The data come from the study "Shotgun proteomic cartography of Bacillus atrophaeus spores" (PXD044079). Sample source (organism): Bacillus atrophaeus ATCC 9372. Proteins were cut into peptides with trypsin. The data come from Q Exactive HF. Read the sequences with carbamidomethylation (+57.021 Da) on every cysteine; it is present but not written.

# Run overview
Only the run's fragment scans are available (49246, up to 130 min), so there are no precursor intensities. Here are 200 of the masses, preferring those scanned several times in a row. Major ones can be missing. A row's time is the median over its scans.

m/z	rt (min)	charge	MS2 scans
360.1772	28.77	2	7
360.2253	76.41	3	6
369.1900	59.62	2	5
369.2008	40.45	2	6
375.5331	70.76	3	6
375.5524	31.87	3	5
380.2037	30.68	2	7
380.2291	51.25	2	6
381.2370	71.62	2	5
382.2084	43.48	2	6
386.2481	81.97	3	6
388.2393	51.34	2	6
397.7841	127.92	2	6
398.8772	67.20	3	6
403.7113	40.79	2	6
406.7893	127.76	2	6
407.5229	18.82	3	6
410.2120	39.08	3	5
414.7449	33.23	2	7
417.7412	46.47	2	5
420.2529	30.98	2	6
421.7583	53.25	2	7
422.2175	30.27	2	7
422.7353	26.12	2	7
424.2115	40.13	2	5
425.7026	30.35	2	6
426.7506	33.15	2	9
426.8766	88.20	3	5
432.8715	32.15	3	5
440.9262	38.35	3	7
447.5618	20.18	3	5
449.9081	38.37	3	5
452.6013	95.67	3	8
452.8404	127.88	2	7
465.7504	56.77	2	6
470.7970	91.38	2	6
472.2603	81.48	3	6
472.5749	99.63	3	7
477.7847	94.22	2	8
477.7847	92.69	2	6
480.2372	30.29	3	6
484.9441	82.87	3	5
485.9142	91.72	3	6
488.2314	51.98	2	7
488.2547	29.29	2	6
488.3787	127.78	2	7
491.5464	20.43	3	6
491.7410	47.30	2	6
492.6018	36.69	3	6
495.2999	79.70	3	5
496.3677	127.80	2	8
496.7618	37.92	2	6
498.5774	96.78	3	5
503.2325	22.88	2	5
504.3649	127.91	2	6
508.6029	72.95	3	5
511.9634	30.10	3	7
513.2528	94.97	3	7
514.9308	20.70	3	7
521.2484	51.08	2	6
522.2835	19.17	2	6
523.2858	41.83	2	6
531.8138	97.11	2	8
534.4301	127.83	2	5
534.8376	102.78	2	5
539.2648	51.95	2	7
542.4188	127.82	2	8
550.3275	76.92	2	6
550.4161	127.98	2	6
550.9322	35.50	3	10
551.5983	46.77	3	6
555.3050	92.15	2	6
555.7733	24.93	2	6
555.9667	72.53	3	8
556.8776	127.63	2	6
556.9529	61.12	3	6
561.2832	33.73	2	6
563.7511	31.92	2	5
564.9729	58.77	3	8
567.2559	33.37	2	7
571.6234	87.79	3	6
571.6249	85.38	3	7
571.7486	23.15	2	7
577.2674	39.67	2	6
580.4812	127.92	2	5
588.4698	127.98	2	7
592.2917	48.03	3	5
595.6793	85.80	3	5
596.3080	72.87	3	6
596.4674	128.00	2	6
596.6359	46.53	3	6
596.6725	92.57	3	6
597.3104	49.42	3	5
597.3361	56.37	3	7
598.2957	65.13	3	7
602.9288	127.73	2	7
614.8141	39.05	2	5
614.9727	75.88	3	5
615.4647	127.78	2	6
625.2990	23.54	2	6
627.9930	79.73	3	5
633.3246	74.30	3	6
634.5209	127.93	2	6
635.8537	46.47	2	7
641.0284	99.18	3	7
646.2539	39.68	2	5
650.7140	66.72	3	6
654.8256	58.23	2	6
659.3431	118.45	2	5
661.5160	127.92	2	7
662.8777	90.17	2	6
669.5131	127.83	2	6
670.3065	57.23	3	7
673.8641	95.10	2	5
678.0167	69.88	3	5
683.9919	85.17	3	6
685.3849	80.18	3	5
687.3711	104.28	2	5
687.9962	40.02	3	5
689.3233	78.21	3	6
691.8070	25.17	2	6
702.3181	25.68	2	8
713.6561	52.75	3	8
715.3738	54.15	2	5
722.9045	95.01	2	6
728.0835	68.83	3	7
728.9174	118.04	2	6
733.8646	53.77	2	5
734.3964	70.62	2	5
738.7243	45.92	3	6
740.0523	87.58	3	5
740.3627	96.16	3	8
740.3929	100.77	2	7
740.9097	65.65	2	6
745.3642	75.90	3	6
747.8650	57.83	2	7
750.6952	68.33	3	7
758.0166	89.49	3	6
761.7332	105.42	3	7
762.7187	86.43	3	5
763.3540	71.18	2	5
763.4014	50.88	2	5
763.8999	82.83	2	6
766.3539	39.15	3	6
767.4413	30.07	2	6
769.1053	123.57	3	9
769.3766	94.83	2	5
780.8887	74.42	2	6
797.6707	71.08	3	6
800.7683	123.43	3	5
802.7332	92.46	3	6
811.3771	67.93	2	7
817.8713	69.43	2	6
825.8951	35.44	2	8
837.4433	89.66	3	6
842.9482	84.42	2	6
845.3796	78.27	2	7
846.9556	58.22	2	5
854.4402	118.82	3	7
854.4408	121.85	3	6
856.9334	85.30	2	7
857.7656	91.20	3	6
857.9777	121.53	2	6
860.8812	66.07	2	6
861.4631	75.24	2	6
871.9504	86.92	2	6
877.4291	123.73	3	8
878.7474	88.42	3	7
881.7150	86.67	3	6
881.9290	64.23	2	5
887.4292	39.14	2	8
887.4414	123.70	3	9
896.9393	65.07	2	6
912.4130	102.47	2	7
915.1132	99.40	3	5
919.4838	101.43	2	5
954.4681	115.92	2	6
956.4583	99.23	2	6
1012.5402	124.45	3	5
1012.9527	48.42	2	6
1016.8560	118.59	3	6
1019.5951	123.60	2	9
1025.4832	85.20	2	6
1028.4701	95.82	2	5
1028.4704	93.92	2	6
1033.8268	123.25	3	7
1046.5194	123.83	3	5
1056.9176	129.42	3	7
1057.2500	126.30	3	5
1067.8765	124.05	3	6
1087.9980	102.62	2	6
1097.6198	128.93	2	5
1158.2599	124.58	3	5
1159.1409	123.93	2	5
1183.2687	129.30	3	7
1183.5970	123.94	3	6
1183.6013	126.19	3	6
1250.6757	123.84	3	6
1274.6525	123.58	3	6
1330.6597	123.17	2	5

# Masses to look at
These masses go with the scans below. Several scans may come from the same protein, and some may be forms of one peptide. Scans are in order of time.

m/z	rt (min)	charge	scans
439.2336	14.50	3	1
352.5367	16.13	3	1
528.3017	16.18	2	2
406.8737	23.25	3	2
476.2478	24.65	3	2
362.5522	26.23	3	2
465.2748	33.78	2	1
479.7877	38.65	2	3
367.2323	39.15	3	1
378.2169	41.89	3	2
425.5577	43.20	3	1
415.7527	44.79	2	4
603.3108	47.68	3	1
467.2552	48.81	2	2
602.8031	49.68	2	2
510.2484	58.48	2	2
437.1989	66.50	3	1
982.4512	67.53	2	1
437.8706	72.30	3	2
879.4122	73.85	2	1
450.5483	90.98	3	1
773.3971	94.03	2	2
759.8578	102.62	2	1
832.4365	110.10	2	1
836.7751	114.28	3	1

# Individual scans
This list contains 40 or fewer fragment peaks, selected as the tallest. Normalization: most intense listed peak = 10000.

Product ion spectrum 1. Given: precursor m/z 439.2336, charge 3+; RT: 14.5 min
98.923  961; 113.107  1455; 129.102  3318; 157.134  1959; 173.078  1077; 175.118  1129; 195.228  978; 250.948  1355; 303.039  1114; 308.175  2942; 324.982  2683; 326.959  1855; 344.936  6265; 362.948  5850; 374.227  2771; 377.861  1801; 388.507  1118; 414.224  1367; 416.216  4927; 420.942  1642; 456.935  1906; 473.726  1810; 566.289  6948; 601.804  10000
Interpretation: IAGKDTDFHRR, probability 0.99
Protein: Catalase (BATR1942_17545, A0ABM5M350)
What each peak is:
98.923  961 "unassigned"; 113.107  1455 "unassigned"; 129.102  3318 "unassigned"; 157.134  1959 "a2"; 173.078  1077 "unassigned"; 175.118  1129 "y1"; 195.228  978 "unassigned"; 250.948  1355 "unassigned"; 303.039  1114 "unassigned"; 308.175  2942 "y4++"; 324.982  2683 "unassigned"; 326.959  1855 "unassigned"; 344.936  6265 "unassigned"; 362.948  5850 "unassigned"; 374.227  2771 "unassigned"; 377.861  1801 "y9+++"; 388.507  1118 "unassigned"; 414.224  1367 "unassigned"; 416.216  4927 "y6++"; 420.942  1642 "unassigned"; 456.935  1906 "unassigned"; 473.726  1810 "y7++"; 566.289  6948 "y9++"; 601.804  10000 "y10++"

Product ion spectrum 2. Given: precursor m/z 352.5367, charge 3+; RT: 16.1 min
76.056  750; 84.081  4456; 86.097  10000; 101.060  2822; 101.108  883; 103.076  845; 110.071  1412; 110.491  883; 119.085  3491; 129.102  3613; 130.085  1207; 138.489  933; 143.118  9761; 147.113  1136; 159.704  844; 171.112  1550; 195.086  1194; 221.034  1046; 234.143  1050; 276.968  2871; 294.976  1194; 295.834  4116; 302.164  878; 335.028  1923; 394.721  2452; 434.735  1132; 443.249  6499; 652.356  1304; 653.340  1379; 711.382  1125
Interpretation: GLPVRGQNSK, probability 0.90
Protein: Small ribosomal subunit protein uS13 (rpsM, A0ABM5M3P9)
What each peak is:
76.056  750 "unassigned"; 84.081  4456 "imm(K-NH3)"; 86.097  10000 "imm(L/I)"; 101.060  2822 "unassigned"; 101.108  883 "imm(K)"; 103.076  845 "unassigned"; 110.071  1412 "unassigned"; 110.491  883 "unassigned"; 119.085  3491 "unassigned"; 129.102  3613 "y1-H2O"; 130.085  1207 "y1-NH3"; 138.489  933 "unassigned"; 143.118  9761 "a2"; 147.113  1136 "y1"; 159.704  844 "unassigned"; 171.112  1550 "b2"; 195.086  1194 "unassigned"; 221.034  1046 "unassigned"; 234.143  1050 "y2"; 276.968  2871 "unassigned"; 294.976  1194 "unassigned"; 295.834  4116 "y8+++"; 302.164  878 "unassigned"; 335.028  1923 "unassigned"; 394.721  2452 "y7++"; 434.735  1132 "y8-NH3++"; 443.249  6499 "y8++"; 652.356  1304 "internal PVRGQN"; 653.340  1379 "unassigned"; 711.382  1125 "unassigned"

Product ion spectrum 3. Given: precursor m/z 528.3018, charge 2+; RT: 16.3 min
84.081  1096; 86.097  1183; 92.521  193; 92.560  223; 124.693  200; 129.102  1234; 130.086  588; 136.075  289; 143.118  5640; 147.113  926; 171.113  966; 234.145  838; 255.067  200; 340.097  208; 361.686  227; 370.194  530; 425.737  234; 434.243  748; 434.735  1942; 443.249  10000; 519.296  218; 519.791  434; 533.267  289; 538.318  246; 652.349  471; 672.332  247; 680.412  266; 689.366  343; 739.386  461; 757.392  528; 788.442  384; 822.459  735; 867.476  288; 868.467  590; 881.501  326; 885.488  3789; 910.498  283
Same neutral mass as scan 2, in a different charge state and at about the same time. The peaks in common include scan 2's b2, y1, y2 and y8++.
Interpretation: GLPVRGQNSK, probability 0.99
Protein: Small ribosomal subunit protein uS13 (rpsM, A0ABM5M3P9)
What each peak is:
84.081  1096 "imm(K-NH3)"; 86.097  1183 "imm(L/I)"; 92.521  193 "unassigned"; 92.560  223 "unassigned"; 124.693  200 "unassigned"; 129.102  1234 "y1-H2O"; 130.086  588 "y1-NH3"; 136.075  289 "unassigned"; 143.118  5640 "a2"; 147.113  926 "y1"; 171.113  966 "b2"; 234.145  838 "y2"; 255.067  200 "unassigned"; 340.097  208 "unassigned"; 361.686  227 "unassigned"; 370.194  530 "unassigned"; 425.737  234 "unassigned"; 434.243  748 "y8-H2O++"; 434.735  1942 "y8-NH3++"; 443.249  10000 "y8++"; 519.296  218 "p-H2O++"; 519.791  434 "p-NH3++"; 533.267  289 "y5"; 538.318  246 "unassigned"; 652.349  471 "internal PVRGQN"; 672.332  247 "unassigned"; 680.412  266 "unassigned"; 689.366  343 "y6"; 739.386  461 "unassigned"; 757.392  528 "unassigned"; 788.442  384 "y7"; 822.459  735 "b8"; 867.476  288 "y8-H2O"; 868.467  590 "y8-NH3"; 881.501  326 "unassigned"; 885.488  3789 "y8"; 910.498  283 "unassigned"

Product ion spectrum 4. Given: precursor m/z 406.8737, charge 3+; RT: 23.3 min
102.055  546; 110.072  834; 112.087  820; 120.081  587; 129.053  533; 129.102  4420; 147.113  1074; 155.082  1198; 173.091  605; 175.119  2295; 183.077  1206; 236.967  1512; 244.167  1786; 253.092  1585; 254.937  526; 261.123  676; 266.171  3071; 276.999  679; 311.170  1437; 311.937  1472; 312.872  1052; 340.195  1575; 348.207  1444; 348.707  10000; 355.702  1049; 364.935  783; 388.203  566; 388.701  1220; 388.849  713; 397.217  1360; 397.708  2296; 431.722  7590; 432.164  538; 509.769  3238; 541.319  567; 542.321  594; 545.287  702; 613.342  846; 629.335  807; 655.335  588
Interpretation: EAGVSEDTRVR, probability 0.99
Protein: Small ribosomal subunit protein uS13 (rpsM, A0ABM5M3P9)
What each peak is:
102.055  546 "a1"; 110.072  834 "unassigned"; 112.087  820 "imm(R-NH3)"; 120.081  587 "unassigned"; 129.053  533 "unassigned"; 129.102  4420 "unassigned"; 147.113  1074 "unassigned"; 155.082  1198 "unassigned"; 173.091  605 "a2"; 175.119  2295 "y1"; 183.077  1206 "b2-H2O"; 236.967  1512 "unassigned"; 244.167  1786 "unassigned"; 253.092  1585 "unassigned"; 254.937  526 "unassigned"; 261.123  676 "unassigned"; 266.171  3071 "y4++"; 276.999  679 "unassigned"; 311.170  1437 "unassigned"; 311.937  1472 "unassigned"; 312.872  1052 "unassigned"; 340.195  1575 "unassigned"; 348.207  1444 "unassigned"; 348.707  10000 "unassigned"; 355.702  1049 "unassigned"; 364.935  783 "unassigned"; 388.203  566 "y6++"; 388.701  1220 "unassigned"; 388.849  713 "unassigned"; 397.217  1360 "unassigned"; 397.708  2296 "unassigned"; 431.722  7590 "y7++"; 432.164  538 "unassigned"; 509.769  3238 "y9++"; 541.319  567 "unassigned"; 542.321  594 "unassigned"; 545.287  702 "y10++"; 613.342  846 "unassigned"; 629.335  807 "y5-NH3"; 655.335  588 "unassigned"

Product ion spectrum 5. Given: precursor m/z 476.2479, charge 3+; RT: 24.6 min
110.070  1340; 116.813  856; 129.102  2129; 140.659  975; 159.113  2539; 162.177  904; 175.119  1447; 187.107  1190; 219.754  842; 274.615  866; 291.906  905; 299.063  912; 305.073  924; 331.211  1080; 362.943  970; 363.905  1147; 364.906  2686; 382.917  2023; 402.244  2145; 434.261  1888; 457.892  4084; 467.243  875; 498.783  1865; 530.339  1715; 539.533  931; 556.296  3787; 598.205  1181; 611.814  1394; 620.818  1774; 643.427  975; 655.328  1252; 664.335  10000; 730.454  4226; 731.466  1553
Interpretation: VSEDEHSLKAGVR, probability 0.99
Protein: Catalase (BATR1942_17545, A0ABM5M350)
What each peak is:
110.070  1340 "imm(H)"; 116.813  856 "unassigned"; 129.102  2129 "unassigned"; 140.659  975 "unassigned"; 159.113  2539 "a2"; 162.177  904 "unassigned"; 175.119  1447 "y1"; 187.107  1190 "b2"; 219.754  842 "unassigned"; 274.615  866 "unassigned"; 291.906  905 "unassigned"; 299.063  912 "unassigned"; 305.073  924 "unassigned"; 331.211  1080 "y3"; 362.943  970 "unassigned"; 363.905  1147 "unassigned"; 364.906  2686 "unassigned"; 382.917  2023 "unassigned"; 402.244  2145 "y4"; 434.261  1888 "y8++"; 457.892  4084 "unassigned"; 467.243  875 "unassigned"; 498.783  1865 "y9++"; 530.339  1715 "y5"; 539.533  931 "unassigned"; 556.296  3787 "y10++"; 598.205  1181 "unassigned"; 611.814  1394 "y11-H2O++"; 620.818  1774 "y11++"; 643.427  975 "y6"; 655.328  1252 "y12-H2O++"; 664.335  10000 "y12++"; 730.454  4226 "y7"; 731.466  1553 "unassigned"

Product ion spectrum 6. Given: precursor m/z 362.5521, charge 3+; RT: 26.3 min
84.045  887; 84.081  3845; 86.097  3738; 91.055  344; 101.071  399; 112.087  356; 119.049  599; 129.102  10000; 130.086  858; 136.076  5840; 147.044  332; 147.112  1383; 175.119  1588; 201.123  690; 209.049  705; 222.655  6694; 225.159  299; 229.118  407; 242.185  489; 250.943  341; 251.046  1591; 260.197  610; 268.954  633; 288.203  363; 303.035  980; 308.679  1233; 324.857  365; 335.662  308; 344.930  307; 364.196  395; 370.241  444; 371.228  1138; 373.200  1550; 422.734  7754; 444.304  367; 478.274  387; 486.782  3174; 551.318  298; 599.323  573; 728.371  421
Interpretation: LKVEGDLRR, probability 0.99
Protein: Small ribosomal subunit protein uS13 (rpsM, A0ABM5M3P9)
What each peak is:
84.045  887 "imm(E-H2O)"; 84.081  3845 "imm(K-NH3)"; 86.097  3738 "imm(L/I)"; 91.055  344 "unassigned"; 101.071  399 "unassigned"; 112.087  356 "imm(R-NH3)"; 119.049  599 "unassigned"; 129.102  10000 "unassigned"; 130.086  858 "unassigned"; 136.076  5840 "unassigned"; 147.044  332 "unassigned"; 147.112  1383 "unassigned"; 175.119  1588 "y1"; 201.123  690 "internal VE-CO"; 209.049  705 "unassigned"; 222.655  6694 "y3++"; 225.159  299 "b2-NH3"; 229.118  407 "internal VE"; 242.185  489 "b2"; 250.943  341 "unassigned"; 251.046  1591 "unassigned"; 260.197  610 "unassigned"; 268.954  633 "unassigned"; 288.203  363 "unassigned"; 303.035  980 "unassigned"; 308.679  1233 "y5++"; 324.857  365 "y8+++"; 335.662  308 "unassigned"; 344.930  307 "unassigned"; 364.196  395 "y6-H2O++"; 370.241  444 "unassigned"; 371.228  1138 "unassigned"; 373.200  1550 "y6++"; 422.734  7754 "y7++"; 444.304  367 "y3"; 478.274  387 "unassigned"; 486.782  3174 "y8++"; 551.318  298 "unassigned"; 599.323  573 "y5-NH3"; 728.371  421 "y6-NH3"

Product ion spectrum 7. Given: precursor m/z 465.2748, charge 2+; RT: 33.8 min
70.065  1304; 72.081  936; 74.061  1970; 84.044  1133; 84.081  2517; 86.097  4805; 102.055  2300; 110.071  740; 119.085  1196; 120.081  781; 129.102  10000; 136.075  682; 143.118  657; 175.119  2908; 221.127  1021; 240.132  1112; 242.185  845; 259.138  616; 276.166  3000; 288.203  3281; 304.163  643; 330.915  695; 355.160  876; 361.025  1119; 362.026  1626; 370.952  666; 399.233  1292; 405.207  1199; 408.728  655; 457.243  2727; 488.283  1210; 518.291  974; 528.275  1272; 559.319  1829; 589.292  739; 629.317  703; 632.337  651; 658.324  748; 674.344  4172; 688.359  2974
Compared with scan 6, the neutral mass is about 156.10 Da lighter. Shared peaks include scan 6's b2 and y1. Shifted by that mass, divided by the ion's charge: that scan's y3 to 288.203 (y2 here), y8++ to 408.728 (y7++ here).
Interpretation: LKVEGDLR, probability 0.99
Protein: Small ribosomal subunit protein uS13 (rpsM, A0ABM5M3P9)
What each peak is:
70.065  1304 "unassigned"; 72.081  936 "imm(V)"; 74.061  1970 "unassigned"; 84.044  1133 "imm(E-H2O)"; 84.081  2517 "imm(K-NH3)"; 86.097  4805 "imm(L/I)"; 102.055  2300 "imm(E)"; 110.071  740 "unassigned"; 119.085  1196 "unassigned"; 120.081  781 "unassigned"; 129.102  10000 "unassigned"; 136.075  682 "unassigned"; 143.118  657 "unassigned"; 175.119  2908 "y1"; 221.127  1021 "unassigned"; 240.132  1112 "unassigned"; 242.185  845 "b2"; 259.138  616 "unassigned"; 276.166  3000 "unassigned"; 288.203  3281 "y2"; 304.163  643 "unassigned"; 330.915  695 "unassigned"; 355.160  876 "unassigned"; 361.025  1119 "unassigned"; 362.026  1626 "unassigned"; 370.952  666 "unassigned"; 399.233  1292 "unassigned"; 405.207  1199 "unassigned"; 408.728  655 "y7++"; 457.243  2727 "unassigned"; 488.283  1210 "unassigned"; 518.291  974 "unassigned"; 528.275  1272 "unassigned"; 559.319  1829 "unassigned"; 589.292  739 "y5"; 629.317  703 "unassigned"; 632.337  651 "unassigned"; 658.324  748 "unassigned"; 674.344  4172 "unassigned"; 688.359  2974 "y6"
Looks chimeric with: RIEEETNLETR (3+), giving y2 276.166, b3 399.233, y3 405.207, y4 518.291, b4 528.275, y5 632.337

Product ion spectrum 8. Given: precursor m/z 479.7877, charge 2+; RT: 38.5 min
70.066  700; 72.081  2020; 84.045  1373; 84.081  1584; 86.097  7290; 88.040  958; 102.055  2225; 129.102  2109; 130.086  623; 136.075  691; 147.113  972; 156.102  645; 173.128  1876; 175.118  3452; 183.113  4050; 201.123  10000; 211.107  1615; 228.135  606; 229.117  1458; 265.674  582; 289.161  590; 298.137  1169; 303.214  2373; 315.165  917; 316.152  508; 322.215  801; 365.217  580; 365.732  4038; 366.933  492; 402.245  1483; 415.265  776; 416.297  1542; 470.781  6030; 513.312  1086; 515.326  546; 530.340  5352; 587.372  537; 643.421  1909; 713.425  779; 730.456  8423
Interpretation: EVSLNIKR, probability 0.99
Protein: Small ribosomal subunit protein uS13 (rpsM, A0ABM5M3P9)
What each peak is:
70.066  700 "unassigned"; 72.081  2020 "imm(V)"; 84.045  1373 "imm(E-H2O)"; 84.081  1584 "imm(K-NH3)"; 86.097  7290 "imm(L/I)"; 88.040  958 "unassigned"; 102.055  2225 "a1"; 129.102  2109 "unassigned"; 130.086  623 "unassigned"; 136.075  691 "unassigned"; 147.113  972 "unassigned"; 156.102  645 "unassigned"; 173.128  1876 "unassigned"; 175.118  3452 "y1"; 183.113  4050 "unassigned"; 201.123  10000 "a2"; 211.107  1615 "b2-H2O"; 228.135  606 "internal LN"; 229.117  1458 "b2"; 265.674  582 "y4++"; 289.161  590 "unassigned"; 298.137  1169 "b3-H2O"; 303.214  2373 "y2"; 315.165  917 "internal SLN"; 316.152  508 "b3"; 322.215  801 "y5++"; 365.217  580 "unassigned"; 365.732  4038 "y6++"; 366.933  492 "unassigned"; 402.245  1483 "unassigned"; 415.265  776 "y7++"; 416.297  1542 "y3"; 470.781  6030 "p-H2O++"; 513.312  1086 "y4-NH3"; 515.326  546 "unassigned"; 530.340  5352 "y4"; 587.372  537 "unassigned"; 643.421  1909 "y5"; 713.425  779 "y6-NH3"; 730.456  8423 "y6"

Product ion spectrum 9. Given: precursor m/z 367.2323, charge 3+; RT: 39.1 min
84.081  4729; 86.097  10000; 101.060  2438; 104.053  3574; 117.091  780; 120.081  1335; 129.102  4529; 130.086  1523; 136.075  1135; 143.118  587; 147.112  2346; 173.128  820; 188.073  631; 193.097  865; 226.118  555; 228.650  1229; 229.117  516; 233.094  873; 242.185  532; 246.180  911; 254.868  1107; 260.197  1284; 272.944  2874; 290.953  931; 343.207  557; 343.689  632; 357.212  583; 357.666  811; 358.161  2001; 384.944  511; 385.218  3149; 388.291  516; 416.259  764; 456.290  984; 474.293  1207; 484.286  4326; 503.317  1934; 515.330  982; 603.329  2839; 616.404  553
Interpretation: IRDVIDKLK, probability 0.99
Protein: Small ribosomal subunit protein uS13 (rpsM, A0ABM5M3P9)
What each peak is:
84.081  4729 "imm(K-NH3)"; 86.097  10000 "imm(L/I)"; 101.060  2438 "unassigned"; 104.053  3574 "unassigned"; 117.091  780 "unassigned"; 120.081  1335 "unassigned"; 129.102  4529 "y1-H2O"; 130.086  1523 "y1-NH3"; 136.075  1135 "unassigned"; 143.118  587 "unassigned"; 147.112  2346 "y1"; 173.128  820 "unassigned"; 188.073  631 "unassigned"; 193.097  865 "unassigned"; 226.118  555 "unassigned"; 228.650  1229 "unassigned"; 229.117  516 "unassigned"; 233.094  873 "unassigned"; 242.185  532 "y2-H2O"; 246.180  911 "unassigned"; 254.868  1107 "unassigned"; 260.197  1284 "y2"; 272.944  2874 "unassigned"; 290.953  931 "unassigned"; 343.207  557 "unassigned"; 343.689  632 "unassigned"; 357.212  583 "internal IDK"; 357.666  811 "unassigned"; 358.161  2001 "unassigned"; 384.944  511 "unassigned"; 385.218  3149 "b3"; 388.291  516 "y3"; 416.259  764 "unassigned"; 456.290  984 "a4"; 474.293  1207 "unassigned"; 484.286  4326 "b4"; 503.317  1934 "y4"; 515.330  982 "unassigned"; 603.329  2839 "unassigned"; 616.404  553 "y5"

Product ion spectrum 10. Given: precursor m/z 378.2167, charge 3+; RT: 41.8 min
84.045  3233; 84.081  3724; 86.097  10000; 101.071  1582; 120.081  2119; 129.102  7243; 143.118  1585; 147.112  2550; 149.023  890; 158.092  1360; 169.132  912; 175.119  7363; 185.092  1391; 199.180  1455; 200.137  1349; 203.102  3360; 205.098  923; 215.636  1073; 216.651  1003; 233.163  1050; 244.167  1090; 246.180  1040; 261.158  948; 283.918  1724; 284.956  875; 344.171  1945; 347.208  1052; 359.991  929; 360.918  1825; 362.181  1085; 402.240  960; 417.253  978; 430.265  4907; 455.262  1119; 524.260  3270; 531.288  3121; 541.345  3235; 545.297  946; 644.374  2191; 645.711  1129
Interpretation: AKFLQDPSVK, probability 0.99
Protein: Catalase (BATR1942_17545, A0ABM5M350)
What each peak is:
84.045  3233 "imm(Q-NH3)"; 84.081  3724 "imm(K-NH3)"; 86.097  10000 "imm(L/I)"; 101.071  1582 "imm(Q)"; 120.081  2119 "imm(F)"; 129.102  7243 "y1-H2O"; 143.118  1585 "unassigned"; 147.112  2550 "y1"; 149.023  890 "unassigned"; 158.092  1360 "unassigned"; 169.132  912 "unassigned"; 175.119  7363 "unassigned"; 185.092  1391 "unassigned"; 199.180  1455 "unassigned"; 200.137  1349 "b2"; 203.102  3360 "unassigned"; 205.098  923 "unassigned"; 215.636  1073 "y4++"; 216.651  1003 "unassigned"; 233.163  1050 "unassigned"; 244.167  1090 "unassigned"; 246.180  1040 "y2"; 261.158  948 "unassigned"; 283.918  1724 "unassigned"; 284.956  875 "unassigned"; 344.171  1945 "unassigned"; 347.208  1052 "b3"; 359.991  929 "unassigned"; 360.918  1825 "unassigned"; 362.181  1085 "unassigned"; 402.240  960 "unassigned"; 417.253  978 "unassigned"; 430.265  4907 "y4"; 455.262  1119 "unassigned"; 524.260  3270 "unassigned"; 531.288  3121 "unassigned"; 541.345  3235 "unassigned"; 545.297  946 "unassigned"; 644.374  2191 "unassigned"; 645.711  1129 "unassigned"

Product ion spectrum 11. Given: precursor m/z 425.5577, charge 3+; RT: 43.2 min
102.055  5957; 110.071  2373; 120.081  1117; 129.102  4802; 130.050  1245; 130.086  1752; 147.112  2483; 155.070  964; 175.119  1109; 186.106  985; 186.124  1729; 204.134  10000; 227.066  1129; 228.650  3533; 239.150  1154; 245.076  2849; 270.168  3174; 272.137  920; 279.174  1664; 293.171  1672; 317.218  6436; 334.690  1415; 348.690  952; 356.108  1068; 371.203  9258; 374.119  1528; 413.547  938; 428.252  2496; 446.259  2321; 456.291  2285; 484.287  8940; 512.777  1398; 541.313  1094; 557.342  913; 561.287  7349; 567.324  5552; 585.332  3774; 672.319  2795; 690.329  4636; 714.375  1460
Interpretation: VRDLTEDELGK, probability 0.99
Protein: Small ribosomal subunit protein uS13 (rpsM, A0ABM5M3P9)
What each peak is:
102.055  5957 "imm(E)"; 110.071  2373 "unassigned"; 120.081  1117 "b2-NH3++"; 129.102  4802 "y1-H2O"; 130.050  1245 "unassigned"; 130.086  1752 "y1-NH3"; 147.112  2483 "y1"; 155.070  964 "unassigned"; 175.119  1109 "unassigned"; 186.106  985 "b3++"; 186.124  1729 "y2-H2O"; 204.134  10000 "y2"; 227.066  1129 "internal ED-H2O"; 228.650  3533 "unassigned"; 239.150  1154 "b2-NH3"; 245.076  2849 "internal ED"; 270.168  3174 "unassigned"; 272.137  920 "internal RD"; 279.174  1664 "unassigned"; 293.171  1672 "b5++"; 317.218  6436 "y3"; 334.690  1415 "unassigned"; 348.690  952 "b6-H2O++"; 356.108  1068 "internal EDE-H2O"; 371.203  9258 "b3"; 374.119  1528 "internal EDE"; 413.547  938 "unassigned"; 428.252  2496 "y4-H2O"; 446.259  2321 "y4"; 456.291  2285 "a4"; 484.287  8940 "b4"; 512.777  1398 "unassigned"; 541.313  1094 "unassigned"; 557.342  913 "a5"; 561.287  7349 "y5"; 567.324  5552 "b5-H2O"; 585.332  3774 "b5"; 672.319  2795 "y6-H2O"; 690.329  4636 "y6"; 714.375  1460 "b6"

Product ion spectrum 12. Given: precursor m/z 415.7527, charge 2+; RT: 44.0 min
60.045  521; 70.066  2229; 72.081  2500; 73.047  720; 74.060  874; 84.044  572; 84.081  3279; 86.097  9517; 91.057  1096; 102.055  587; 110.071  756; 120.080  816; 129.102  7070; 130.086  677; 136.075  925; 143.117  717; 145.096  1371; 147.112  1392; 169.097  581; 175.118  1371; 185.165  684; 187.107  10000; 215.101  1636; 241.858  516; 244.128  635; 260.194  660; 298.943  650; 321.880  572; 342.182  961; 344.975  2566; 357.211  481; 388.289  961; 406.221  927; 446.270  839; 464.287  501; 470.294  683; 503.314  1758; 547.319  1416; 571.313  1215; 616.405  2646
Against scan 9, this peptide measures about 269.18 Da lighter. Recurring here: scan 9's y1, y2, y3, y4 and y5. Moved by the same mass: scan 9's b4 to 215.101 (b2 here).
Interpretation: DVIDKLK, probability 0.99
Protein: Small ribosomal subunit protein uS13 (rpsM, A0ABM5M3P9)
What each peak is:
60.045  521 "unassigned"; 70.066  2229 "unassigned"; 72.081  2500 "imm(V)"; 73.047  720 "unassigned"; 74.060  874 "unassigned"; 84.044  572 "unassigned"; 84.081  3279 "imm(K-NH3)"; 86.097  9517 "imm(L/I)"; 91.057  1096 "unassigned"; 102.055  587 "unassigned"; 110.071  756 "unassigned"; 120.080  816 "unassigned"; 129.102  7070 "y1-H2O"; 130.086  677 "y1-NH3"; 136.075  925 "unassigned"; 143.117  717 "unassigned"; 145.096  1371 "unassigned"; 147.112  1392 "y1"; 169.097  581 "unassigned"; 175.118  1371 "unassigned"; 185.165  684 "unassigned"; 187.107  10000 "a2"; 215.101  1636 "b2"; 241.858  516 "unassigned"; 244.128  635 "internal DK"; 260.194  660 "y2"; 298.943  650 "unassigned"; 321.880  572 "unassigned"; 342.182  961 "unassigned"; 344.975  2566 "unassigned"; 357.211  481 "internal IDK"; 388.289  961 "y3"; 406.221  927 "unassigned"; 446.270  839 "unassigned"; 464.287  501 "unassigned"; 470.294  683 "internal IDKL"; 503.314  1758 "y4"; 547.319  1416 "unassigned"; 571.313  1215 "b5"; 616.405  2646 "y5"

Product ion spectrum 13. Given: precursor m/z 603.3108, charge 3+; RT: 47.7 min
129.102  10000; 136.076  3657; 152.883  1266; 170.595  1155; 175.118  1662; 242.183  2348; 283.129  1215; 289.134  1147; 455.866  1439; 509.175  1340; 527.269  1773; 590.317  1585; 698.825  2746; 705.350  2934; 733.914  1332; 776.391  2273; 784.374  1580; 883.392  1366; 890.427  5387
Interpretation: LKGLYDEVNADESAKR, probability 0.90
Protein: UPF0342 protein BATR1942_02520 (BATR1942_02520, A0ABM5LU63)
What each peak is:
129.102  10000 "unassigned"; 136.076  3657 "imm(Y)"; 152.883  1266 "unassigned"; 170.595  1155 "unassigned"; 175.118  1662 "y1"; 242.183  2348 "b2"; 283.129  1215 "unassigned"; 289.134  1147 "unassigned"; 455.866  1439 "unassigned"; 509.175  1340 "unassigned"; 527.269  1773 "unassigned"; 590.317  1585 "y5"; 698.825  2746 "y12++"; 705.350  2934 "y6"; 733.914  1332 "unassigned"; 776.391  2273 "y7"; 784.374  1580 "unassigned"; 883.392  1366 "unassigned"; 890.427  5387 "y8"

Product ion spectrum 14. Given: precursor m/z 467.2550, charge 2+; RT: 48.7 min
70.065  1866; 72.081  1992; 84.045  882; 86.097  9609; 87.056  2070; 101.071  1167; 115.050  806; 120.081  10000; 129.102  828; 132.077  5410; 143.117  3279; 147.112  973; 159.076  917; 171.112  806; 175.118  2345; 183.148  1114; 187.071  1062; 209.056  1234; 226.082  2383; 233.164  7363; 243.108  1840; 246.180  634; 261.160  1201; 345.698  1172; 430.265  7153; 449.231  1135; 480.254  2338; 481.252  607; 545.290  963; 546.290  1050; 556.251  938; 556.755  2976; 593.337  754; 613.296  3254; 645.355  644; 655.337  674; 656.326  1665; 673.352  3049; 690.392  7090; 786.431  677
Compared with scan 10, the neutral mass is about 199.13 Da lighter. Recurring here: that scan's y1, y2 and y4.
Interpretation: FLQDPSVK, probability 0.99
Protein: Catalase (BATR1942_17545, A0ABM5M350)
What each peak is:
70.065  1866 "imm(P)"; 72.081  1992 "imm(V)"; 84.045  882 "imm(Q-NH3)"; 86.097  9609 "imm(L/I)"; 87.056  2070 "unassigned"; 101.071  1167 "imm(Q)"; 115.050  806 "unassigned"; 120.081  10000 "imm(F)"; 129.102  828 "y1-H2O"; 132.077  5410 "unassigned"; 143.117  3279 "unassigned"; 147.112  973 "y1"; 159.076  917 "unassigned"; 171.112  806 "unassigned"; 175.118  2345 "unassigned"; 183.148  1114 "unassigned"; 187.071  1062 "unassigned"; 209.056  1234 "unassigned"; 226.082  2383 "unassigned"; 233.164  7363 "a2"; 243.108  1840 "unassigned"; 246.180  634 "y2"; 261.160  1201 "b2"; 345.698  1172 "unassigned"; 430.265  7153 "y4"; 449.231  1135 "unassigned"; 480.254  2338 "unassigned"; 481.252  607 "unassigned"; 545.290  963 "y5"; 546.290  1050 "unassigned"; 556.251  938 "unassigned"; 556.755  2976 "unassigned"; 593.337  754 "unassigned"; 613.296  3254 "unassigned"; 645.355  644 "unassigned"; 655.337  674 "y6-H2O"; 656.326  1665 "y6-NH3"; 673.352  3049 "y6"; 690.392  7090 "unassigned"; 786.431  677 "y7"

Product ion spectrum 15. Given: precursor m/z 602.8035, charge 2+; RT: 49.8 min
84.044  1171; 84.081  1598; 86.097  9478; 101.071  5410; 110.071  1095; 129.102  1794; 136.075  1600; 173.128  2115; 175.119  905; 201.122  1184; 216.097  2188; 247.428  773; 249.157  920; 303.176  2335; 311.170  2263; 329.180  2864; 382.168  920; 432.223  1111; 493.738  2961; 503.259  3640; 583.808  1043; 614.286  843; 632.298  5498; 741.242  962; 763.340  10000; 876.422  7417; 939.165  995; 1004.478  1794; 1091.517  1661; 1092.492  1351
Interpretation: ISQLMEAEQR, probability 0.99
Protein: UPF0342 protein BATR1942_02520 (BATR1942_02520, A0ABM5LU63)
What each peak is:
84.044  1171 "imm(E-H2O)"; 84.081  1598 "unassigned"; 86.097  9478 "imm(L/I)"; 101.071  5410 "imm(Q)"; 110.071  1095 "unassigned"; 129.102  1794 "unassigned"; 136.075  1600 "unassigned"; 173.128  2115 "a2"; 175.119  905 "y1"; 201.122  1184 "b2"; 216.097  2188 "internal SQ"; 247.428  773 "unassigned"; 249.157  920 "unassigned"; 303.176  2335 "y2"; 311.170  2263 "b3-H2O"; 329.180  2864 "b3"; 382.168  920 "y6++"; 432.223  1111 "y3"; 493.738  2961 "y8-H2O++"; 503.259  3640 "y4"; 583.808  1043 "unassigned"; 614.286  843 "y5-H2O"; 632.298  5498 "y5"; 741.242  962 "unassigned"; 763.340  10000 "y6"; 876.422  7417 "y7"; 939.165  995 "unassigned"; 1004.478  1794 "y8"; 1091.517  1661 "y9"; 1092.492  1351 "unassigned"

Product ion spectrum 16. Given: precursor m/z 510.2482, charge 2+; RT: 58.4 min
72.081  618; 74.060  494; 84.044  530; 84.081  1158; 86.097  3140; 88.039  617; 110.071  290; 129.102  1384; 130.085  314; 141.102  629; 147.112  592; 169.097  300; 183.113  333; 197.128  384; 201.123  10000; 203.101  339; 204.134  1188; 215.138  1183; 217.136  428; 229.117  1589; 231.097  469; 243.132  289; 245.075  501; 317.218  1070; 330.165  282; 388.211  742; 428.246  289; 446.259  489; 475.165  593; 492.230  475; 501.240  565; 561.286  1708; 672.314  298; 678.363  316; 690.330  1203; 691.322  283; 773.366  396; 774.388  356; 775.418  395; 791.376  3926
Relative to scan 11, this peptide measures about 255.17 Da lighter. Recurring here: that scan's y1, y2, y3, y4, y5 and y6. Moved by the same mass: that scan's b4 to 229.117 (b2 here), b5 to 330.165 (b3 here).
Interpretation: DLTEDELGK, probability 0.99
Protein: Small ribosomal subunit protein uS13 (rpsM, A0ABM5M3P9)
What each peak is:
72.081  618 "unassigned"; 74.060  494 "imm(T)"; 84.044  530 "imm(E-H2O)"; 84.081  1158 "imm(K-NH3)"; 86.097  3140 "imm(L/I)"; 88.039  617 "a1"; 110.071  290 "unassigned"; 129.102  1384 "y1-H2O"; 130.085  314 "y1-NH3"; 141.102  629 "unassigned"; 147.112  592 "y1"; 169.097  300 "unassigned"; 183.113  333 "unassigned"; 197.128  384 "internal LT-H2O"; 201.123  10000 "a2"; 203.101  339 "internal TE-CO"; 204.134  1188 "y2"; 215.138  1183 "internal LT"; 217.136  428 "unassigned"; 229.117  1589 "b2"; 231.097  469 "internal TE"; 243.132  289 "internal EL"; 245.075  501 "internal ED"; 317.218  1070 "y3"; 330.165  282 "b3"; 388.211  742 "unassigned"; 428.246  289 "y4-H2O"; 446.259  489 "y4"; 475.165  593 "internal TEDE"; 492.230  475 "unassigned"; 501.240  565 "p-H2O++"; 561.286  1708 "y5"; 672.314  298 "y6-H2O"; 678.363  316 "unassigned"; 690.330  1203 "y6"; 691.322  283 "unassigned"; 773.366  396 "y7-H2O"; 774.388  356 "unassigned"; 775.418  395 "unassigned"; 791.376  3926 "y7"

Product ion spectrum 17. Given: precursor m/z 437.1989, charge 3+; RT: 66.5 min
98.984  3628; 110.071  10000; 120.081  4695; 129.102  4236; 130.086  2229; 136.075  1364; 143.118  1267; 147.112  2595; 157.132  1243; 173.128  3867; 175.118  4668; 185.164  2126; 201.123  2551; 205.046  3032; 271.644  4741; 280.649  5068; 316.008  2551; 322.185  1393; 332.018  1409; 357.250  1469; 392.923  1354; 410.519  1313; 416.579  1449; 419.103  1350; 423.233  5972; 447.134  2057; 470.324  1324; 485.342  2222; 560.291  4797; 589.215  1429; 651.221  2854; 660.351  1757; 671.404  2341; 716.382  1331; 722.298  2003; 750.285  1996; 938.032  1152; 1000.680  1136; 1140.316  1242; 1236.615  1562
Interpretation: M(ox)ME(-h2o)GFGVHTFR, probability 0.65; or MM(ox)E(-h2o)GFGVHTFR, probability 0.20
Same sequence; the site is what is uncertain.
Protein: Catalase (BATR1942_17545, A0ABM5M350)
What each peak is (first sequence):
98.984  3628 "unassigned"; 110.071  10000 "imm(H)"; 120.081  4695 "imm(F)"; 129.102  4236 "unassigned"; 130.086  2229 "unassigned"; 136.075  1364 "unassigned"; 143.118  1267 "unassigned"; 147.112  2595 "unassigned"; 157.132  1243 "unassigned"; 173.128  3867 "unassigned"; 175.118  4668 "y1"; 185.164  2126 "unassigned"; 201.123  2551 "unassigned"; 205.046  3032 "unassigned"; 271.644  4741 "y4-H2O++"; 280.649  5068 "y4++"; 316.008  2551 "unassigned"; 322.185  1393 "y2"; 332.018  1409 "unassigned"; 357.250  1469 "unassigned"; 392.923  1354 "unassigned"; 410.519  1313 "unassigned"; 416.579  1449 "unassigned"; 419.103  1350 "unassigned"; 423.233  5972 "y3"; 447.134  2057 "b4"; 470.324  1324 "unassigned"; 485.342  2222 "unassigned"; 560.291  4797 "y4"; 589.215  1429 "unassigned"; 651.221  2854 "b6"; 660.351  1757 "unassigned"; 671.404  2341 "unassigned"; 716.382  1331 "y6"; 722.298  2003 "a7"; 750.285  1996 "b7"; 938.032  1152 "unassigned"; 1000.680  1136 "unassigned"; 1140.316  1242 "unassigned"; 1236.615  1562 "unassigned"

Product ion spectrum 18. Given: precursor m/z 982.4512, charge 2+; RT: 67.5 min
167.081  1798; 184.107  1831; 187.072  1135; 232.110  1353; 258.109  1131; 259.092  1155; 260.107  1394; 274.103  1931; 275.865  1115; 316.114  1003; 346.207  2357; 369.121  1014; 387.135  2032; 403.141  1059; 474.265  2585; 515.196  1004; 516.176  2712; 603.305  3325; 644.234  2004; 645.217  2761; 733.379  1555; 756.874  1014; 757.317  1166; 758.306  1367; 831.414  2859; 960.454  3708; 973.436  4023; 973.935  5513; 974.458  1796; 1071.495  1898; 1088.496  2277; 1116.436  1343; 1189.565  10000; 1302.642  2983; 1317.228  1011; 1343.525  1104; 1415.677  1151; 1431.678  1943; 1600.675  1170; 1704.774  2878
Interpretation: QMSGEEITQEEVEQAQK, probability 0.99
Protein: UPF0342 protein BATR1942_02520 (BATR1942_02520, A0ABM5LU63)
What each peak is:
167.081  1798 "unassigned"; 184.107  1831 "unassigned"; 187.072  1135 "internal GE"; 232.110  1353 "a2"; 258.109  1131 "unassigned"; 259.092  1155 "internal EE"; 260.107  1394 "b2"; 274.103  1931 "internal SGE"; 275.865  1115 "unassigned"; 316.114  1003 "internal GEE"; 346.207  2357 "y3"; 369.121  1014 "unassigned"; 387.135  2032 "b4-NH3"; 403.141  1059 "internal SGEE"; 474.265  2585 "y4"; 515.196  1004 "b5-H2O"; 516.176  2712 "b5-NH3"; 603.305  3325 "y5"; 644.234  2004 "b6-H2O"; 645.217  2761 "b6-NH3"; 733.379  1555 "unassigned"; 756.874  1014 "unassigned"; 757.317  1166 "b7-H2O"; 758.306  1367 "b7-NH3"; 831.414  2859 "y7"; 960.454  3708 "y8"; 973.436  4023 "p-H2O++"; 973.935  5513 "p-NH3++"; 974.458  1796 "unassigned"; 1071.495  1898 "y9-NH3"; 1088.496  2277 "y9"; 1116.436  1343 "b10-NH3"; 1189.565  10000 "y10"; 1302.642  2983 "y11"; 1317.228  1011 "unassigned"; 1343.525  1104 "unassigned"; 1415.677  1151 "unassigned"; 1431.678  1943 "y12"; 1600.675  1170 "b14-H2O"; 1704.774  2878 "y15"

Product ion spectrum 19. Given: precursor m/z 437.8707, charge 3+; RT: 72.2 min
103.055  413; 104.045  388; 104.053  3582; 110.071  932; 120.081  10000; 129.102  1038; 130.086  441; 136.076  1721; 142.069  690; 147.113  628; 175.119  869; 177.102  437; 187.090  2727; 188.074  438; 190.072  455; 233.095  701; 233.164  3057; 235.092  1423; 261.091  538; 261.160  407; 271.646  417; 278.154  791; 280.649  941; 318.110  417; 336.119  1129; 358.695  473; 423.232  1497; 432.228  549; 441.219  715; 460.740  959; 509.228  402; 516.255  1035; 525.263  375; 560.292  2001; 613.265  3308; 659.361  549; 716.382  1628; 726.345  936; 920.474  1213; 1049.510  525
Interpretation: MMEGFGVHTFR, probability 0.99
Protein: Catalase (BATR1942_17545, A0ABM5M350)
What each peak is:
103.055  413 "unassigned"; 104.045  388 "unassigned"; 104.053  3582 "imm(M)"; 110.071  932 "imm(H)"; 120.081  10000 "imm(F)"; 129.102  1038 "unassigned"; 130.086  441 "unassigned"; 136.076  1721 "unassigned"; 142.069  690 "unassigned"; 147.113  628 "unassigned"; 175.119  869 "y1"; 177.102  437 "unassigned"; 187.090  2727 "unassigned"; 188.074  438 "unassigned"; 190.072  455 "unassigned"; 233.095  701 "internal ME-CO"; 233.164  3057 "unassigned"; 235.092  1423 "a2"; 261.091  538 "internal ME"; 261.160  407 "unassigned"; 271.646  417 "y4-H2O++"; 278.154  791 "unassigned"; 280.649  941 "y4++"; 318.110  417 "internal MEG"; 336.119  1129 "unassigned"; 358.695  473 "y6++"; 423.232  1497 "y3"; 432.228  549 "y7++"; 441.219  715 "unassigned"; 460.740  959 "y8++"; 509.228  402 "unassigned"; 516.255  1035 "y9-H2O++"; 525.263  375 "y9++"; 560.292  2001 "y4"; 613.265  3308 "unassigned"; 659.361  549 "y5"; 716.382  1628 "y6"; 726.345  936 "unassigned"; 920.474  1213 "y8"; 1049.510  525 "y9"

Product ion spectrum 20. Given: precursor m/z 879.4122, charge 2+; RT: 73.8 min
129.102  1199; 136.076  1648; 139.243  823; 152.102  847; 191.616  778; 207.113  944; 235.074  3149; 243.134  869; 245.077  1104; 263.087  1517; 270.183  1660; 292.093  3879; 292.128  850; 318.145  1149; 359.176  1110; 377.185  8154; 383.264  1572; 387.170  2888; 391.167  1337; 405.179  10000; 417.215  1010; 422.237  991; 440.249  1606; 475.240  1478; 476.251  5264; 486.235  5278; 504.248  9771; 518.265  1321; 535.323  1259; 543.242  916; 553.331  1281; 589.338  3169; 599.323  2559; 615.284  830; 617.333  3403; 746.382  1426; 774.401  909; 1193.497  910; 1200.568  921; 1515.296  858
Interpretation: no reliable match

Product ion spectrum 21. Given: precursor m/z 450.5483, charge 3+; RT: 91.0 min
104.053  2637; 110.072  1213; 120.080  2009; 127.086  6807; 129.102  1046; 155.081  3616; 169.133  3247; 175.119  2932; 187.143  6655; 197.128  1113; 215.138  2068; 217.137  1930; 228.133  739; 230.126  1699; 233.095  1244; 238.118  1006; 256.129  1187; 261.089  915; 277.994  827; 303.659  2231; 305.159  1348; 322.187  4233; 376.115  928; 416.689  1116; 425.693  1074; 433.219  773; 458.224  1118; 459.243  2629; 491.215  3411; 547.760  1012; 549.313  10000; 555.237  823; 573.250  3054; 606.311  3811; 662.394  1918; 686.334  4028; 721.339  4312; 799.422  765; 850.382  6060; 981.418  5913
Interpretation: GPTLMEDFHFR, probability 0.99
Protein: Catalase (BATR1942_17545, A0ABM5M350)
What each peak is:
104.053  2637 "imm(M)"; 110.072  1213 "imm(H)"; 120.080  2009 "imm(F)"; 127.086  6807 "a2"; 129.102  1046 "unassigned"; 155.081  3616 "b2"; 169.133  3247 "unassigned"; 175.119  2932 "y1"; 187.143  6655 "internal TL-CO"; 197.128  1113 "internal TL-H2O"; 215.138  2068 "internal TL"; 217.137  1930 "unassigned"; 228.133  739 "a3"; 230.126  1699 "y3++"; 233.095  1244 "internal ME-CO"; 238.118  1006 "b3-H2O"; 256.129  1187 "b3"; 261.089  915 "internal ME"; 277.994  827 "unassigned"; 303.659  2231 "y4++"; 305.159  1348 "y2-NH3"; 322.187  4233 "y2"; 376.115  928 "internal MED"; 416.689  1116 "y6-H2O++"; 425.693  1074 "y6++"; 433.219  773 "unassigned"; 458.224  1118 "unassigned"; 459.243  2629 "y3"; 491.215  3411 "y7++"; 547.760  1012 "y8++"; 549.313  10000 "unassigned"; 555.237  823 "unassigned"; 573.250  3054 "unassigned"; 606.311  3811 "y4"; 662.394  1918 "unassigned"; 686.334  4028 "unassigned"; 721.339  4312 "y5"; 799.422  765 "unassigned"; 850.382  6060 "y6"; 981.418  5913 "y7"
Looks chimeric with: KDVDDLIVQFR (3+), giving b4 458.224, y4 549.313, b5 573.250, y5 662.394, b6 686.334

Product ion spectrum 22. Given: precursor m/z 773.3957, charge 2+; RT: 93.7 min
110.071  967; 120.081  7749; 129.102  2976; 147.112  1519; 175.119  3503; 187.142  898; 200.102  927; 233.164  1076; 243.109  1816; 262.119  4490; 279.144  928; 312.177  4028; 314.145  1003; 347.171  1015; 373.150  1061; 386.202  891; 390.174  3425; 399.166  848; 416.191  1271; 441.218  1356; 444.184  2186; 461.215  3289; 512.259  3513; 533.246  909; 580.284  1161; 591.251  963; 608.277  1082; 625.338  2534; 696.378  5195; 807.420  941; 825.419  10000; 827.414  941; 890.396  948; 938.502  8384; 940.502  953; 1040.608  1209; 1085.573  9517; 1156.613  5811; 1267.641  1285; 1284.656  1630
Interpretation: FNQAFIEAIAEHR, probability 0.99
Protein: Catalase (BATR1942_17545, A0ABM5M350)
What each peak is:
110.071  967 "imm(H)"; 120.081  7749 "imm(F)"; 129.102  2976 "unassigned"; 147.112  1519 "unassigned"; 175.119  3503 "y1"; 187.142  898 "unassigned"; 200.102  927 "internal QA"; 233.164  1076 "unassigned"; 243.109  1816 "internal NQ"; 262.119  4490 "b2"; 279.144  928 "unassigned"; 312.177  4028 "y2"; 314.145  1003 "internal NQA"; 347.171  1015 "internal QAF"; 373.150  1061 "b3-NH3"; 386.202  891 "unassigned"; 390.174  3425 "b3"; 399.166  848 "unassigned"; 416.191  1271 "unassigned"; 441.218  1356 "y3"; 444.184  2186 "b4-NH3"; 461.215  3289 "b4"; 512.259  3513 "y4"; 533.246  909 "unassigned"; 580.284  1161 "a5"; 591.251  963 "b5-NH3"; 608.277  1082 "b5"; 625.338  2534 "y5"; 696.378  5195 "y6"; 807.420  941 "y7-H2O"; 825.419  10000 "y7"; 827.414  941 "unassigned"; 890.396  948 "unassigned"; 938.502  8384 "y8"; 940.502  953 "unassigned"; 1040.608  1209 "unassigned"; 1085.573  9517 "y9"; 1156.613  5811 "y10"; 1267.641  1285 "y11-NH3"; 1284.656  1630 "y11"

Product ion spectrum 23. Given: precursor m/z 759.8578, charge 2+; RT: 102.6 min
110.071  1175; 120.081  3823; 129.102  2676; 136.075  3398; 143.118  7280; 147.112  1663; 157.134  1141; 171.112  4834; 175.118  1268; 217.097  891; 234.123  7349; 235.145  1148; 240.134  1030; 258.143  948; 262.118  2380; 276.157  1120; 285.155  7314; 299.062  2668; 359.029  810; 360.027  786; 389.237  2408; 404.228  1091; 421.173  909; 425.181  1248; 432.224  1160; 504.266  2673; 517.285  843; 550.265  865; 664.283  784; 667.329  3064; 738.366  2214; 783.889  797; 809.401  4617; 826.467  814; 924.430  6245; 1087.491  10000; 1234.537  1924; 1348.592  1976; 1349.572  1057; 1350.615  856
Interpretation: AVNFYDAAYDLEK, probability 0.99
Protein: UPF0342 protein BATR1942_02520 (BATR1942_02520, A0ABM5LU63)
What each peak is:
110.071  1175 "unassigned"; 120.081  3823 "imm(F)"; 129.102  2676 "y1-H2O"; 136.075  3398 "imm(Y)"; 143.118  7280 "a2"; 147.112  1663 "y1"; 157.134  1141 "unassigned"; 171.112  4834 "b2"; 175.118  1268 "unassigned"; 217.097  891 "unassigned"; 234.123  7349 "internal NF-CO"; 235.145  1148 "unassigned"; 240.134  1030 "unassigned"; 258.143  948 "y2-H2O"; 262.118  2380 "internal NF"; 276.157  1120 "y2"; 285.155  7314 "b3"; 299.062  2668 "unassigned"; 359.029  810 "unassigned"; 360.027  786 "unassigned"; 389.237  2408 "y3"; 404.228  1091 "a4"; 421.173  909 "internal YDAA"; 425.181  1248 "internal NFY"; 432.224  1160 "b4"; 504.266  2673 "y4"; 517.285  843 "unassigned"; 550.265  865 "unassigned"; 664.283  784 "unassigned"; 667.329  3064 "y5"; 738.366  2214 "y6"; 783.889  797 "unassigned"; 809.401  4617 "y7"; 826.467  814 "unassigned"; 924.430  6245 "y8"; 1087.491  10000 "y9"; 1234.537  1924 "unassigned"; 1348.592  1976 "y11"; 1349.572  1057 "unassigned"; 1350.615  856 "unassigned"

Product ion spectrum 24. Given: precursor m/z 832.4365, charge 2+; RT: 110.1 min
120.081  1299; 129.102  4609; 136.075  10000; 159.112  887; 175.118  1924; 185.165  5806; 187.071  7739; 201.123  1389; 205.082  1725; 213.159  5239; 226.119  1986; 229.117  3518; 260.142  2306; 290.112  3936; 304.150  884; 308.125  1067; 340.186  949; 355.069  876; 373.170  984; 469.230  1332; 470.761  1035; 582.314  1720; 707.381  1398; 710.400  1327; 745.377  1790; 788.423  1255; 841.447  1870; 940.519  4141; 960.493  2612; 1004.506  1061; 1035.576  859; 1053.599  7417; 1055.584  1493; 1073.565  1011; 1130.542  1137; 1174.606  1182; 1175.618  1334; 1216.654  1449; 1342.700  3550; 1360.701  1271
Interpretation: VIMKPLEELYGSVEG, probability 0.90
Protein: UPF0342 protein BATR1942_02520 (BATR1942_02520, A0ABM5LU63)
What each peak is:
120.081  1299 "unassigned"; 129.102  4609 "unassigned"; 136.075  10000 "imm(Y)"; 159.112  887 "unassigned"; 175.118  1924 "unassigned"; 185.165  5806 "a2"; 187.071  7739 "y2-H2O"; 201.123  1389 "internal VE-CO"; 205.082  1725 "y2"; 213.159  5239 "b2"; 226.119  1986 "unassigned"; 229.117  3518 "internal VE"; 260.142  2306 "internal MK"; 290.112  3936 "internal YGS-H2O"; 304.150  884 "y3"; 308.125  1067 "internal YGS"; 340.186  949 "internal PLE"; 355.069  876 "unassigned"; 373.170  984 "y4-H2O"; 469.230  1332 "internal PLEE"; 470.761  1035 "b8++"; 582.314  1720 "internal PLEEL"; 707.381  1398 "unassigned"; 710.400  1327 "unassigned"; 745.377  1790 "internal PLEELY"; 788.423  1255 "unassigned"; 841.447  1870 "unassigned"; 940.519  4141 "b8"; 960.493  2612 "unassigned"; 1004.506  1061 "unassigned"; 1035.576  859 "unassigned"; 1053.599  7417 "b9"; 1055.584  1493 "unassigned"; 1073.565  1011 "unassigned"; 1130.542  1137 "unassigned"; 1174.606  1182 "unassigned"; 1175.618  1334 "unassigned"; 1216.654  1449 "b10"; 1342.700  3550 "b12-H2O"; 1360.701  1271 "unassigned"

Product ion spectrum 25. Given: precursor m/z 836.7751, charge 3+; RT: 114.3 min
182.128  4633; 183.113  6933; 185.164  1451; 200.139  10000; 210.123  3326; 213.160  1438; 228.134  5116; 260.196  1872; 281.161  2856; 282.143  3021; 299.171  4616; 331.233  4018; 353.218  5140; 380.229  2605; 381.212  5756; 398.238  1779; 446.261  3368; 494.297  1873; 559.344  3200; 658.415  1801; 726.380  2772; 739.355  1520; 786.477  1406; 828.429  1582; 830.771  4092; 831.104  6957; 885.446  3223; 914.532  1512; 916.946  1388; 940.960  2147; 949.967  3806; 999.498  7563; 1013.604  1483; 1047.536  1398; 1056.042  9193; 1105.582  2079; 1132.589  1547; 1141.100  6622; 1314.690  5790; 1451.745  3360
Interpretation: QVAVLVENGFHGDEVQQVLDALK, probability 0.99
Protein: Catalase (BATR1942_17545, A0ABM5M350)
What each peak is:
182.128  4633 "unassigned"; 183.113  6933 "unassigned"; 185.164  1451 "internal VL-CO"; 200.139  10000 "a2"; 210.123  3326 "b2-H2O"; 213.160  1438 "internal VL"; 228.134  5116 "b2"; 260.196  1872 "y2"; 281.161  2856 "b3-H2O"; 282.143  3021 "b3-NH3"; 299.171  4616 "b3"; 331.233  4018 "y3"; 353.218  5140 "unassigned"; 380.229  2605 "b4-H2O"; 381.212  5756 "b4-NH3"; 398.238  1779 "b4"; 446.261  3368 "y4"; 494.297  1873 "b5-NH3"; 559.344  3200 "y5"; 658.415  1801 "y6"; 726.380  2772 "y13++"; 739.355  1520 "b14-H2O++"; 786.477  1406 "y7"; 828.429  1582 "y15++"; 830.771  4092 "p-H2O+++"; 831.104  6957 "p-NH3+++"; 885.446  3223 "y16++"; 914.532  1512 "y8"; 916.946  1388 "b17-H2O++"; 940.960  2147 "y17-H2O++"; 949.967  3806 "y17++"; 999.498  7563 "y18++"; 1013.604  1483 "y9"; 1047.536  1398 "y19-NH3++"; 1056.042  9193 "y19++"; 1105.582  2079 "y20++"; 1132.589  1547 "y21-NH3++"; 1141.100  6622 "y21++"; 1314.690  5790 "y12"; 1451.745  3360 "y13"

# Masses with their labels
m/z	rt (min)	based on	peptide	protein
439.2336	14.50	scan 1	IAGKDTDFHRR	Catalase (A0ABM5M350)
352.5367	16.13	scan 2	GLPVRGQNSK	rpsM
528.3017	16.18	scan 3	GLPVRGQNSK	rpsM
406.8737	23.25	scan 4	EAGVSEDTRVR	rpsM
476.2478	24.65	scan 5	VSEDEHSLKAGVR	Catalase (A0ABM5M350)
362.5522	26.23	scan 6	LKVEGDLRR	rpsM
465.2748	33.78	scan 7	LKVEGDLR	rpsM
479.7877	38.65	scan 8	EVSLNIKR	rpsM
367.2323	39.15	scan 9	IRDVIDKLK	rpsM
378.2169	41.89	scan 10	AKFLQDPSVK	Catalase (A0ABM5M350)
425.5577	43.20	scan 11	VRDLTEDELGK	rpsM
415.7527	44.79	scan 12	DVIDKLK	rpsM
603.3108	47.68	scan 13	LKGLYDEVNADESAKR	UPF0342 protein BATR1942_02520 (A0ABM5LU63)
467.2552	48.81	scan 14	FLQDPSVK	Catalase (A0ABM5M350)
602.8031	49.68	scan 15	ISQLMEAEQR	UPF0342 protein BATR1942_02520 (A0ABM5LU63)
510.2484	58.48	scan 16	DLTEDELGK	rpsM
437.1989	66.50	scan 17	M(ox)ME(-h2o)GFGVHTFR (site uncertain)	Catalase (A0ABM5M350)
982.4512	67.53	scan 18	QMSGEEITQEEVEQAQK	UPF0342 protein BATR1942_02520 (A0ABM5LU63)
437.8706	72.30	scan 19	MMEGFGVHTFR	Catalase (A0ABM5M350)
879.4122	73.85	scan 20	not assigned	-
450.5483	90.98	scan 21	GPTLMEDFHFR	Catalase (A0ABM5M350)
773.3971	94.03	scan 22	FNQAFIEAIAEHR	Catalase (A0ABM5M350)
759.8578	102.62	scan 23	AVNFYDAAYDLEK	UPF0342 protein BATR1942_02520 (A0ABM5LU63)
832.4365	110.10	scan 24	VIMKPLEELYGSVEG	UPF0342 protein BATR1942_02520 (A0ABM5LU63)
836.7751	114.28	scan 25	QVAVLVENGFHGDEVQQVLDALK	Catalase (A0ABM5M350)

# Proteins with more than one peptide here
- Scans 1, 5, 10, 14, 17, 19, 21, 22 and 25: 8 peptides of Catalase (BATR1942_17545, A0ABM5M350). These scans cover residues 39-62, 101-110, 219-229, 261-271, 544-566 and 671-683 of its 689 residues.
- Scans 2, 3, 4, 6, 7, 8, 9, 11, 12 and 16: 9 peptides of Small ribosomal subunit protein uS13 (rpsM, A0ABM5M3P9). These scans cover residues 36-79 and 94-103 of its 121 residues.
- Scans 13, 15, 18, 23 and 24: 5 peptides of UPF0342 protein BATR1942_02520 (BATR1942_02520, A0ABM5LU63). These scans cover residues 2-14, 25-40, 56-72, 83-92 and 103-117 of its 117 residues.